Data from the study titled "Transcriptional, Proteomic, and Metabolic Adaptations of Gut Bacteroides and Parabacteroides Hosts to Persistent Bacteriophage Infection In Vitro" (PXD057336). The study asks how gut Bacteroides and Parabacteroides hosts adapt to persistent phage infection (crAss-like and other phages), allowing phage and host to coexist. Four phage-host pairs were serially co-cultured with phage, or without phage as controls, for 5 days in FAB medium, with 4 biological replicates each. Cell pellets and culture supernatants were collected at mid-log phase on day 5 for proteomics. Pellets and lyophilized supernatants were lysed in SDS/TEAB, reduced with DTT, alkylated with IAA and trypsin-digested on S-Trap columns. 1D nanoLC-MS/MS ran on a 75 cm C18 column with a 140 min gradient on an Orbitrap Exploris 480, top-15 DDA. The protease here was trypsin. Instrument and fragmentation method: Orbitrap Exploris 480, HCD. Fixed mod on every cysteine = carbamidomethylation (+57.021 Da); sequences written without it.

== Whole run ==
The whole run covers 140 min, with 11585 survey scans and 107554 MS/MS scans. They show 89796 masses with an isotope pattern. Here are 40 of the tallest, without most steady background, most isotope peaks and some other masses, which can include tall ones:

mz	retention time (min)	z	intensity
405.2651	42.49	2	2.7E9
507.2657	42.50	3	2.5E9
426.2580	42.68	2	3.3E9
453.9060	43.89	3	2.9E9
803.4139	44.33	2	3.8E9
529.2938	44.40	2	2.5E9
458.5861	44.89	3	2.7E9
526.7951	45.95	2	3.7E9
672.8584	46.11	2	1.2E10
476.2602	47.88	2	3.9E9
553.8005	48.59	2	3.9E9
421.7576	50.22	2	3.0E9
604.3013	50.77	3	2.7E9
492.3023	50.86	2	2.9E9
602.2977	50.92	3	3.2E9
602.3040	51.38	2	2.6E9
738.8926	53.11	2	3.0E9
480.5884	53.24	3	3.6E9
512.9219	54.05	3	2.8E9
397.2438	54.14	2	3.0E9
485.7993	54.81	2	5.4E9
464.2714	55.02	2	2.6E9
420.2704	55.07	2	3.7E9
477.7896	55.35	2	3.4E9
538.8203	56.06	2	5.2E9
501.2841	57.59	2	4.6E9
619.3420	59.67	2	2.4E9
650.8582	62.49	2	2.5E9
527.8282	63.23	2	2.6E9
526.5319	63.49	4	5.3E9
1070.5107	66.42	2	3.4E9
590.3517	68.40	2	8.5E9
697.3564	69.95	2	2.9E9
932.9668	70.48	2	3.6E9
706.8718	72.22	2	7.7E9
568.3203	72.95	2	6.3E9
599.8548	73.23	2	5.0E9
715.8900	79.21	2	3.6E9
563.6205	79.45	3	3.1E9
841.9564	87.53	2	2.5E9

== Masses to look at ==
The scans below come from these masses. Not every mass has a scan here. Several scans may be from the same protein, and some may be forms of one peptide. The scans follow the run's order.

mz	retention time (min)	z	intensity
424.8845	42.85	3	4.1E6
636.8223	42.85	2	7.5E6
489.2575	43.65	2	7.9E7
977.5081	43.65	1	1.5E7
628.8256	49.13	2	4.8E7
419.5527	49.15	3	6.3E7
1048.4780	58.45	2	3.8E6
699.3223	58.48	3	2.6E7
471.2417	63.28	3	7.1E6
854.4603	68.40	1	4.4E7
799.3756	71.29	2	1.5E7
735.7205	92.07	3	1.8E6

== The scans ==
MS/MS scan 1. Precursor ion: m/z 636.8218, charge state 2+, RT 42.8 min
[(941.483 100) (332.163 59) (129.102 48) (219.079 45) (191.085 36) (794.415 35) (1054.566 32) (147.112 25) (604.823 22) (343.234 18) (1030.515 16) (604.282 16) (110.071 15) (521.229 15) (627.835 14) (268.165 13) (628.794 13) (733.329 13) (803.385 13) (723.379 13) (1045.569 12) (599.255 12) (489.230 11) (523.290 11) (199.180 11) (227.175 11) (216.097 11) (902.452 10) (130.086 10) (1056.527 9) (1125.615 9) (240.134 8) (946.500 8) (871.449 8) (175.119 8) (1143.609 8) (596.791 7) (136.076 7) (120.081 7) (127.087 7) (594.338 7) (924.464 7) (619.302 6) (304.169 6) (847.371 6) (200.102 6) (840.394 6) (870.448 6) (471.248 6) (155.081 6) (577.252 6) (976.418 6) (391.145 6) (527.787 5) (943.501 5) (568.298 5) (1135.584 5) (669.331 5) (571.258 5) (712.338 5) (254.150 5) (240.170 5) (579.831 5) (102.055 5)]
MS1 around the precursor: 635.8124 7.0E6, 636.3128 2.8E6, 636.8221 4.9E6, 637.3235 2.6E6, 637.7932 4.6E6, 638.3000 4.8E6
Proposed peptide: M[+15.9949]AIFAENHPVK
Probability: 0.99
Peak assignments:
[(941.483 100) [y8+] (332.163 59) [b3+] (129.102 48) [y1-H2O+] (219.079 45) [b2+] (191.085 36) [a2+] (794.415 35) [y7+] (1054.566 32) [y9+] (147.112 25) [y1+] (604.823 22) [precursor-CH4SO++] (343.234 18) [y3+] (1030.515 16) [none] (604.282 16) [none] (110.071 15) [imm H] (521.229 15) [none] (627.835 14) [none] (268.165 13) [b3-CH4SO+] (628.794 13) [none] (733.329 13) [none] (803.385 13) [none] (723.379 13) [y6+] (1045.569 12) [none] (599.255 12) [none] (489.230 11) [none] (523.290 11) [none] (199.180 11) [none] (227.175 11) [none] (216.097 11) [none] (902.452 10) [none] (130.086 10) [y1-NH3+] (1056.527 9) [none] (1125.615 9) [none] (240.134 8) [none] (946.500 8) [none] (871.449 8) [none] (175.119 8) [none] (1143.609 8) [none] (596.791 7) [none] (136.076 7) [none] (120.081 7) [imm F] (127.087 7) [none] (594.338 7) [y5+] (924.464 7) [y8-NH3+] (619.302 6) [none] (304.169 6) [a3+] (847.371 6) [none] (200.102 6) [none] (840.394 6) [none] (870.448 6) [none] (471.248 6) [y8++] (155.081 6) [b2-CH4SO+] (577.252 6) [none] (976.418 6) [none] (391.145 6) [none] (527.787 5) [y9++] (943.501 5) [none] (568.298 5) [none] (1135.584 5) [none] (669.331 5) [none] (571.258 5) [none] (712.338 5) [none] (254.150 5) [none] (240.170 5) [none] (579.831 5) [none] (102.055 5) [imm E]]

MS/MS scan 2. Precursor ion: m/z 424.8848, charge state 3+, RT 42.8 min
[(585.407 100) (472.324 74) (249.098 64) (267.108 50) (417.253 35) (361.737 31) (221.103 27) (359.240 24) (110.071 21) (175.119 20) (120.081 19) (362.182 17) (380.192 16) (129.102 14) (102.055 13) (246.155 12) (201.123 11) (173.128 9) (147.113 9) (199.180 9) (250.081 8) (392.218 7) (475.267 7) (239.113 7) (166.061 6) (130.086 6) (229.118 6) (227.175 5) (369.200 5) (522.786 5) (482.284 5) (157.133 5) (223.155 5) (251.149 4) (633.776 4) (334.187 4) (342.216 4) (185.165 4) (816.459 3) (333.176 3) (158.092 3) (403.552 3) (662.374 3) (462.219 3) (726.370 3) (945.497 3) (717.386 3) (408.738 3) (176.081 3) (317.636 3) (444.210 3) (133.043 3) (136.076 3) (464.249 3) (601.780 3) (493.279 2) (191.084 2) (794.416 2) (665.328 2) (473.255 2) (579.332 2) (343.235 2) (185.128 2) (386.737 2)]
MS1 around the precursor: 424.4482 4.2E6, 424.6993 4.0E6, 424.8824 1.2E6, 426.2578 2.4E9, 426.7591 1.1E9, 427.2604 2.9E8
Proposed peptide: M[+15.9949]AIFAENHPVK
Probability: 0.50
Other candidates: SCFEYILLAR with an M+1 precursor 0.25
More than one peptide fits the precursor and some of the fragments.
Peak assignments (first sequence):
[(585.407 100) [none] (472.324 74) [none] (249.098 64) [none] (267.108 50) [none] (417.253 35) [none] (361.737 31) [none] (221.103 27) [none] (359.240 24) [none] (110.071 21) [imm H] (175.119 20) [none] (120.081 19) [imm F] (362.182 17) [none] (380.192 16) [none] (129.102 14) [y1-H2O+] (102.055 13) [imm E] (246.155 12) [none] (201.123 11) [none] (173.128 9) [none] (147.113 9) [y1+] (199.180 9) [none] (250.081 8) [none] (392.218 7) [none] (475.267 7) [none] (239.113 7) [none] (166.061 6) [none] (130.086 6) [y1-NH3+] (229.118 6) [none] (227.175 5) [none] (369.200 5) [none] (522.786 5) [none] (482.284 5) [none] (157.133 5) [none] (223.155 5) [none] (251.149 4) [none] (633.776 4) [none] (334.187 4) [none] (342.216 4) [none] (185.165 4) [none] (816.459 3) [none] (333.176 3) [none] (158.092 3) [none] (403.552 3) [precursor-CH4SO+++] (662.374 3) [none] (462.219 3) [none] (726.370 3) [none] (945.497 3) [none] (717.386 3) [none] (408.738 3) [none] (176.081 3) [none] (317.636 3) [none] (444.210 3) [none] (133.043 3) [none] (136.076 3) [none] (464.249 3) [none] (601.780 3) [none] (493.279 2) [none] (191.084 2) [a2+] (794.416 2) [y7+] (665.328 2) [none] (473.255 2) [none] (579.332 2) [none] (343.235 2) [y3+] (185.128 2) [none] (386.737 2) [none]]

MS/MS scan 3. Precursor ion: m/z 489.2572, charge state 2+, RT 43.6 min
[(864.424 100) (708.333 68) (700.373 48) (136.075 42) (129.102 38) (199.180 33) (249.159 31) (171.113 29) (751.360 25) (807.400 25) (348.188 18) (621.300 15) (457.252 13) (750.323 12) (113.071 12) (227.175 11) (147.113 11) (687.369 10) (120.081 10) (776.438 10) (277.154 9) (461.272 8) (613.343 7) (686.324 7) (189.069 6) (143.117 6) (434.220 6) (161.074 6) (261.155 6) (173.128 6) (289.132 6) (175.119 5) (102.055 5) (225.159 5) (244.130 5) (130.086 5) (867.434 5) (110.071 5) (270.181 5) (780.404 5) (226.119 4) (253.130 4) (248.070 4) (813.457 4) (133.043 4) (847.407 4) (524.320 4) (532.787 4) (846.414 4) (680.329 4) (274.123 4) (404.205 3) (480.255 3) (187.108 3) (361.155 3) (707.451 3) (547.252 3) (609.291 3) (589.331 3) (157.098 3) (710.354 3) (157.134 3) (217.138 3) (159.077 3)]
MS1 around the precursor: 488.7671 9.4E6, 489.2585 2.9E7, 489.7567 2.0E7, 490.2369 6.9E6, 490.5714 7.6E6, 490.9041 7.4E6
Proposed peptide: IGVSCISNK
Probability: 0.99
Peak assignments:
[(864.424 100) [y8+] (708.333 68) [y6+] (700.373 48) [none] (136.075 42) [none] (129.102 38) [y1-H2O+] (199.180 33) [none] (249.159 31) [none] (171.113 29) [b2+] (751.360 25) [none] (807.400 25) [y7+] (348.188 18) [y3+] (621.300 15) [y5+] (457.252 13) [none] (750.323 12) [none] (113.071 12) [none] (227.175 11) [none] (147.113 11) [y1+] (687.369 10) [none] (120.081 10) [none] (776.438 10) [none] (277.154 9) [none] (461.272 8) [y4+] (613.343 7) [none] (686.324 7) [none] (189.069 6) [none] (143.117 6) [a2+] (434.220 6) [none] (161.074 6) [none] (261.155 6) [y2+] (173.128 6) [none] (289.132 6) [none] (175.119 5) [none] (102.055 5) [none] (225.159 5) [none] (244.130 5) [y2-NH3+] (130.086 5) [y1-NH3+] (867.434 5) [none] (110.071 5) [none] (270.181 5) [b3+] (780.404 5) [none] (226.119 4) [none] (253.130 4) [none] (248.070 4) [internal-SC] (813.457 4) [none] (133.043 4) [imm C(cam)] (847.407 4) [none] (524.320 4) [none] (532.787 4) [none] (846.414 4) [y8-H2O+] (680.329 4) [none] (274.123 4) [internal-CI] (404.205 3) [y7++] (480.255 3) [precursor-H2O++] (187.108 3) [internal-VS] (361.155 3) [internal-SCI] (707.451 3) [none] (547.252 3) [none] (609.291 3) [none] (589.331 3) [none] (157.098 3) [internal-GV] (710.354 3) [none] (157.134 3) [none] (217.138 3) [none] (159.077 3) [none]]

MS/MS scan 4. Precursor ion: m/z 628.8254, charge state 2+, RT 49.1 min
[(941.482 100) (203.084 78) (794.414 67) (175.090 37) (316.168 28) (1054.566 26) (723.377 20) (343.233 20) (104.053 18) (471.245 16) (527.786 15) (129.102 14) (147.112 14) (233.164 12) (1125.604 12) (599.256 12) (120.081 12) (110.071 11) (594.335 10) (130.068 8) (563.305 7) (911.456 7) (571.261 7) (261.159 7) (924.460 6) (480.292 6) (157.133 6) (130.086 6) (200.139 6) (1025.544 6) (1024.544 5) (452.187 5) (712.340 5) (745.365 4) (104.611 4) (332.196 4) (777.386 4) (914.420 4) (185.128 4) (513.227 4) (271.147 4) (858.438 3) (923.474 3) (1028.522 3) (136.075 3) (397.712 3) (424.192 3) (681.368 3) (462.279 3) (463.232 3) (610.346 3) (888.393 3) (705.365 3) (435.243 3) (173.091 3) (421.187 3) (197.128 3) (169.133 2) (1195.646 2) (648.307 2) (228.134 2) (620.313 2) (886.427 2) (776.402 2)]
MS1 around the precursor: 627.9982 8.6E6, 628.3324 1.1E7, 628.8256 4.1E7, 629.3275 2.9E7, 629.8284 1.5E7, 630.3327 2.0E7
Compared with scan 1, the neutral mass is about 15.99 Da lighter. The peaks in common include scan 1's y3+, y5+, y6+, y7+, y8+, y8++, y9+ and y9++. Shifted by that mass: that scan's b2+ to 203.084, b3+ to 316.168.
Proposed peptide: MAIFAENHPVK
Probability: 0.99
Peak assignments:
[(941.482 100) [y8+] (203.084 78) [b2+] (794.414 67) [y7+] (175.090 37) [a2+] (316.168 28) [b3+] (1054.566 26) [y9+] (723.377 20) [y6+] (343.233 20) [y3+] (104.053 18) [imm M] (471.245 16) [y8++] (527.786 15) [y9++] (129.102 14) [y1-H2O+] (147.112 14) [y1+] (233.164 12) [internal-IF-CO] (1125.604 12) [y10+] (599.256 12) [none] (120.081 12) [imm F] (110.071 11) [imm H] (594.335 10) [y5+] (130.068 8) [none] (563.305 7) [y10++] (911.456 7) [none] (571.261 7) [none] (261.159 7) [internal-IF] (924.460 6) [y8-NH3+] (480.292 6) [y4+] (157.133 6) [internal-AI-CO] (130.086 6) [y1-NH3+] (200.139 6) [none] (1025.544 6) [none] (1024.544 5) [none] (452.187 5) [internal-AENH] (712.340 5) [none] (745.365 4) [none] (104.611 4) [none] (332.196 4) [internal-AIF] (777.386 4) [y7-NH3+] (914.420 4) [b8+] (185.128 4) [internal-AI] (513.227 4) [none] (271.147 4) [none] (858.438 3) [none] (923.474 3) [y8-H2O+] (1028.522 3) [none] (136.075 3) [none] (397.712 3) [y7++] (424.192 3) [none] (681.368 3) [none] (462.279 3) [y4-H2O+] (463.232 3) [b4+] (610.346 3) [none] (888.393 3) [none] (705.365 3) [y6-H2O+] (435.243 3) [a4+] (173.091 3) [none] (421.187 3) [none] (197.128 3) [internal-PV] (169.133 2) [internal-PV-CO] (1195.646 2) [none] (648.307 2) [none] (228.134 2) [none] (620.313 2) [precursor-NH3++] (886.427 2) [a8+] (776.402 2) [y7-H2O+]]

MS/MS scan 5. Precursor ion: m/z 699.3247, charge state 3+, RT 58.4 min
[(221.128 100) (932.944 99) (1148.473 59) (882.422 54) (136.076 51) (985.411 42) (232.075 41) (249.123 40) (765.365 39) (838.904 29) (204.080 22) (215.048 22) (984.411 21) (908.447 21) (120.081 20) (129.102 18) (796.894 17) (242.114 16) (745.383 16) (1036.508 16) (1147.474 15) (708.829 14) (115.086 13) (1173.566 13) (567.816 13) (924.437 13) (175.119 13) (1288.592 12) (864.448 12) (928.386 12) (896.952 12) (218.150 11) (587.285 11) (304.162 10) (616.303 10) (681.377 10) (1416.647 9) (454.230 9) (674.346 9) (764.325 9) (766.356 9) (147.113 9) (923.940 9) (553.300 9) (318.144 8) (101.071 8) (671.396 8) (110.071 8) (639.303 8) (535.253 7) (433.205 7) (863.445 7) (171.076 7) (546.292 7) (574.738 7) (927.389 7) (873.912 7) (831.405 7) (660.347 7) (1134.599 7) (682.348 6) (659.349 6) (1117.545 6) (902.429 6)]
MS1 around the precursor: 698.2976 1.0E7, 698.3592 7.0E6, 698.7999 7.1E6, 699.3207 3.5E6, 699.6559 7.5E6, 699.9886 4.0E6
Proposed peptide: ACTSFIQDHQYAQLEER
Probability: 0.99
Peak assignments:
[(221.128 100) [none] (932.944 99) [y15++] (1148.473 59) [none] (882.422 54) [y14++] (136.076 51) [imm Y] (985.411 42) [none] (232.075 41) [b2+] (249.123 40) [none] (765.365 39) [y12++] (838.904 29) [y13++] (204.080 22) [a2+] (215.048 22) [none] (984.411 21) [none] (908.447 21) [y7+] (120.081 20) [imm F] (129.102 18) [none] (796.894 17) [none] (242.114 16) [none] (745.383 16) [y6+] (1036.508 16) [y8+] (1147.474 15) [none] (708.829 14) [y11++] (115.086 13) [none] (1173.566 13) [y9+] (567.816 13) [none] (924.437 13) [y15-NH3++] (175.119 13) [y1+] (1288.592 12) [y10+] (864.448 12) [none] (928.386 12) [none] (896.952 12) [none] (218.150 11) [none] (587.285 11) [y9++] (304.162 10) [y2+] (616.303 10) [none] (681.377 10) [none] (1416.647 9) [y11+] (454.230 9) [none] (674.346 9) [y5+] (764.325 9) [none] (766.356 9) [none] (147.113 9) [none] (923.940 9) [y15-H2O++] (553.300 9) [none] (318.144 8) [none] (101.071 8) [imm Q] (671.396 8) [none] (110.071 8) [imm H] (639.303 8) [none] (535.253 7) [none] (433.205 7) [y3+] (863.445 7) [none] (171.076 7) [none] (546.292 7) [y4+] (574.738 7) [none] (927.389 7) [none] (873.912 7) [y14-NH3++] (831.405 7) [none] (660.347 7) [none] (1134.599 7) [none] (682.348 6) [none] (659.349 6) [none] (1117.545 6) [none] (902.429 6) [none]]
Probable co-eluting peptide: TFYGYNDMADAK, charge 2, m/z 698.30; its peaks: y1+ 147.113, y2+ 218.150, b2+ 249.123, y5+ 535.253, y7+ 764.325, y8+ 927.389, y9+ 984.411, y10+ 1147.474

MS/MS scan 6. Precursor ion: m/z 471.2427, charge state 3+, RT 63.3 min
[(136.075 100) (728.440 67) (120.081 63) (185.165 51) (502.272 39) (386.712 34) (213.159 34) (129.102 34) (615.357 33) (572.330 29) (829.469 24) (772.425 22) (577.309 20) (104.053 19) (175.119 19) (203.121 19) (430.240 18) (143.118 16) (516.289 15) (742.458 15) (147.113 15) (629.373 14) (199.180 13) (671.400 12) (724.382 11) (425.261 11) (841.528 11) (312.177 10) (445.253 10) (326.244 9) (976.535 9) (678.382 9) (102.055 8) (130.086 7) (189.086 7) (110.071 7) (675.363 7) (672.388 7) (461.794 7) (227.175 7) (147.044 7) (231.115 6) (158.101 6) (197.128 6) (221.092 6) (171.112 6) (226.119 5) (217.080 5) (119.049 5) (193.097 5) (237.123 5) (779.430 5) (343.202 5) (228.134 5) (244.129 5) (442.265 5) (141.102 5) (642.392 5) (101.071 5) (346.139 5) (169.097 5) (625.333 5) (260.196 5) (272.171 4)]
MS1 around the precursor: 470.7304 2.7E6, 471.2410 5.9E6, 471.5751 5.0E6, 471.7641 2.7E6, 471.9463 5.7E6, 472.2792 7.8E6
Proposed peptide: YGGGTFGTVFIHR
Probability: 0.99
Peak assignments:
[(136.075 100) [imm Y] (728.440 67) [none] (120.081 63) [imm F] (185.165 51) [none] (502.272 39) [none] (386.712 34) [none] (213.159 34) [none] (129.102 34) [none] (615.357 33) [none] (572.330 29) [y4+] (829.469 24) [y7+] (772.425 22) [none] (577.309 20) [none] (104.053 19) [none] (175.119 19) [y1+] (203.121 19) [none] (430.240 18) [none] (143.118 16) [none] (516.289 15) [none] (742.458 15) [none] (147.113 15) [none] (629.373 14) [none] (199.180 13) [none] (671.400 12) [y5+] (724.382 11) [none] (425.261 11) [y3+] (841.528 11) [none] (312.177 10) [y2+] (445.253 10) [none] (326.244 9) [none] (976.535 9) [y8+] (678.382 9) [none] (102.055 8) [none] (130.086 7) [none] (189.086 7) [none] (110.071 7) [imm H] (675.363 7) [none] (672.388 7) [none] (461.794 7) [none] (227.175 7) [none] (147.044 7) [none] (231.115 6) [none] (158.101 6) [none] (197.128 6) [none] (221.092 6) [b2+] (171.112 6) [none] (226.119 5) [none] (217.080 5) [none] (119.049 5) [none] (193.097 5) [a2+] (237.123 5) [none] (779.430 5) [none] (343.202 5) [none] (228.134 5) [none] (244.129 5) [none] (442.265 5) [none] (141.102 5) [none] (642.392 5) [none] (101.071 5) [none] (346.139 5) [none] (169.097 5) [none] (625.333 5) [none] (260.196 5) [none] (272.171 4) [none]]
Probable co-eluting peptide: MVVDKVILAAQAR, charge 3, m/z 471.95; its peaks: b2+ 231.115, y4+ 445.253, y5+ 516.289, y6+ 629.373, y7+ 742.458, y8+ 841.528

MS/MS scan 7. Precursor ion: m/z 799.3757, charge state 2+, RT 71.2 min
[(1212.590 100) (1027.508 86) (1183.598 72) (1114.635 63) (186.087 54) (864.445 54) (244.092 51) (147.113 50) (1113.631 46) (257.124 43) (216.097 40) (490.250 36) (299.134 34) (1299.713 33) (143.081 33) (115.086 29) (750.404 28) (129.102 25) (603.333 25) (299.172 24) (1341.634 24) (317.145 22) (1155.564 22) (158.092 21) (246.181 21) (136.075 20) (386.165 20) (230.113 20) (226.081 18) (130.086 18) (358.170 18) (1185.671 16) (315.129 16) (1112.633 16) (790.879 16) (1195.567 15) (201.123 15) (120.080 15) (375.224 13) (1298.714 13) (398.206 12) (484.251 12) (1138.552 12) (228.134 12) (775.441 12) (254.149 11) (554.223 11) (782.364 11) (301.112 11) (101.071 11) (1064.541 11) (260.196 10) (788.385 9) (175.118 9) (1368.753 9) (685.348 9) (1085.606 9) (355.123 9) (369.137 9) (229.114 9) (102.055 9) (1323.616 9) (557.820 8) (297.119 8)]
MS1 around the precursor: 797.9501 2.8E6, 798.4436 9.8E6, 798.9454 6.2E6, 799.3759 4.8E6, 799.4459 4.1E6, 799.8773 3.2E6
Proposed peptide: AANEGQYNFLDEVK
Probability: 0.99
Peak assignments:
[(1212.590 100) [y10+] (1027.508 86) [y8+] (1183.598 72) [none] (1114.635 63) [none] (186.087 54) [internal-AN] (864.445 54) [y7+] (244.092 51) [internal-NE] (147.113 50) [y1+] (1113.631 46) [none] (257.124 43) [b3+] (216.097 40) [internal-NE-CO] (490.250 36) [y4+] (299.134 34) [none] (1299.713 33) [none] (143.081 33) [b2+] (115.086 29) [a2+] (750.404 28) [y6+] (129.102 25) [y1-H2O+] (603.333 25) [y5+] (299.172 24) [none] (1341.634 24) [y11+] (317.145 22) [none] (1155.564 22) [y9+] (158.092 21) [internal-AN-CO] (246.181 21) [y2+] (136.075 20) [imm Y] (386.165 20) [b4+] (230.113 20) [none] (226.081 18) [internal-NE-H2O] (130.086 18) [y1-NH3+] (358.170 18) [a4+] (1185.671 16) [none] (315.129 16) [internal-ANE] (1112.633 16) [none] (790.879 16) [none] (1195.567 15) [y10-NH3+] (201.123 15) [none] (120.080 15) [imm F] (375.224 13) [y3+] (1298.714 13) [none] (398.206 12) [none] (484.251 12) [none] (1138.552 12) [none] (228.134 12) [none] (775.441 12) [none] (254.149 11) [none] (554.223 11) [b6-NH3+] (782.364 11) [none] (301.112 11) [internal-NEG] (101.071 11) [imm Q] (1064.541 11) [none] (260.196 10) [none] (788.385 9) [none] (175.118 9) [none] (1368.753 9) [none] (685.348 9) [none] (1085.606 9) [none] (355.123 9) [none] (369.137 9) [b4-NH3+] (229.114 9) [none] (102.055 9) [imm E] (1323.616 9) [y11-H2O+] (557.820 8) [none] (297.119 8) [internal-ANE-H2O]]

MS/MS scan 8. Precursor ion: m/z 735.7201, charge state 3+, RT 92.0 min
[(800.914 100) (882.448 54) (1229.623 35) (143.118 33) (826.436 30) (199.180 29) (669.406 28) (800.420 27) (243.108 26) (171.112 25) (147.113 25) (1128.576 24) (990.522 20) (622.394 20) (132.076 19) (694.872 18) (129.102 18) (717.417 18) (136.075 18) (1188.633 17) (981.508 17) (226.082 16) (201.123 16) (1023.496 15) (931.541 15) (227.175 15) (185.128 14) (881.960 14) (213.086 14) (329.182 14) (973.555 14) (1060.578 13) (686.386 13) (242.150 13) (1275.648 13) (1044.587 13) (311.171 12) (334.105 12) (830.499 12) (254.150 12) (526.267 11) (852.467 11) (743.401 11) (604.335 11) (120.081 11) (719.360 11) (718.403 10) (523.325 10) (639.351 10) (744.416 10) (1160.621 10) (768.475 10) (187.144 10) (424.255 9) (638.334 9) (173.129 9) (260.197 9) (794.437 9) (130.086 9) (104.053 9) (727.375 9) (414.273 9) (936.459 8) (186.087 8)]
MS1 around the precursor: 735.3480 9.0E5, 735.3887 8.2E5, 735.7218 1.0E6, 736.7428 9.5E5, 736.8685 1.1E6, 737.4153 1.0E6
Proposed peptide: GIASLYPDIN[+0.9840]GLSALKEEASR
Probability: 0.98
Peak assignments:
[(800.914 100) [y15++] (882.448 54) [y16++] (1229.623 35) [none] (143.118 33) [a2+] (826.436 30) [none] (199.180 29) [none] (669.406 28) [none] (800.420 27) [none] (243.108 26) [none] (171.112 25) [b2+] (147.113 25) [none] (1128.576 24) [none] (990.522 20) [y9+] (622.394 20) [none] (132.076 19) [none] (694.872 18) [y13++] (129.102 18) [none] (717.417 18) [none] (136.075 18) [imm Y] (1188.633 17) [none] (981.508 17) [none] (226.082 16) [none] (201.123 16) [none] (1023.496 15) [none] (931.541 15) [none] (227.175 15) [none] (185.128 14) [none] (881.960 14) [none] (213.086 14) [none] (329.182 14) [b4+] (973.555 14) [none] (1060.578 13) [none] (686.386 13) [none] (242.150 13) [b3+] (1275.648 13) [y12+] (1044.587 13) [none] (311.171 12) [b4-H2O+] (334.105 12) [none] (830.499 12) [none] (254.150 12) [none] (526.267 11) [none] (852.467 11) [none] (743.401 11) [none] (604.335 11) [none] (120.081 11) [none] (719.360 11) [y6+] (718.403 10) [none] (523.325 10) [none] (639.351 10) [none] (744.416 10) [none] (1160.621 10) [y11+] (768.475 10) [none] (187.144 10) [none] (424.255 9) [b5-H2O+] (638.334 9) [y12++] (173.129 9) [none] (260.197 9) [none] (794.437 9) [none] (130.086 9) [none] (104.053 9) [none] (727.375 9) [none] (414.273 9) [none] (936.459 8) [none] (186.087 8) [none]]

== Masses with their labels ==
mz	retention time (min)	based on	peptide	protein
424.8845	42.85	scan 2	M[+15.9949]AIFAENHPVK (only a guess)	Pyridoxal phosphate-dependent aminotransferase (A0A415AQK8), if the peptide is right
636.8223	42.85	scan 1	M[+15.9949]AIFAENHPVK	Pyridoxal phosphate-dependent aminotransferase (A0A415AQK8)
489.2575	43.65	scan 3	IGVSCISNK	Pyridoxal phosphate-dependent aminotransferase (A0A415AQK8)
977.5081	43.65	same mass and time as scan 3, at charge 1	IGVSCISNK	Pyridoxal phosphate-dependent aminotransferase (A0A415AQK8)
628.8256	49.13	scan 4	MAIFAENHPVK	Pyridoxal phosphate-dependent aminotransferase (A0A415AQK8)
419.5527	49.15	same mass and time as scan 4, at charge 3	MAIFAENHPVK	Pyridoxal phosphate-dependent aminotransferase (A0A415AQK8)
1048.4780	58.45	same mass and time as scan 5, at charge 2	ACTSFIQDHQYAQLEER	Pyridoxal phosphate-dependent aminotransferase (A0A415AQK8)
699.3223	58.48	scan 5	ACTSFIQDHQYAQLEER	Pyridoxal phosphate-dependent aminotransferase (A0A415AQK8)
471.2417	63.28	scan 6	YGGGTFGTVFIHR	Pyridoxal phosphate-dependent aminotransferase (A0A415AQK8)
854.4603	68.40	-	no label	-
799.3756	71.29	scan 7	AANEGQYNFLDEVK	Pyridoxal phosphate-dependent aminotransferase (A0A415AQK8)
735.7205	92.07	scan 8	GIASLYPDIN[+0.9840]GLSALKEEASR	Pyridoxal phosphate-dependent aminotransferase (A0A415AQK8)

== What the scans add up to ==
- Scans 1, 3, 4, 5, 6, 7 and 8: 6 peptides of Pyridoxal phosphate-dependent aminotransferase (DWX27_00365, A0A415AQK8, Bacteroides intestinalis). These scans cover residues 73-93, 268-276, 289-301, 324-337 and 411-438 of its 438 residues. Scan 2 may belong here too.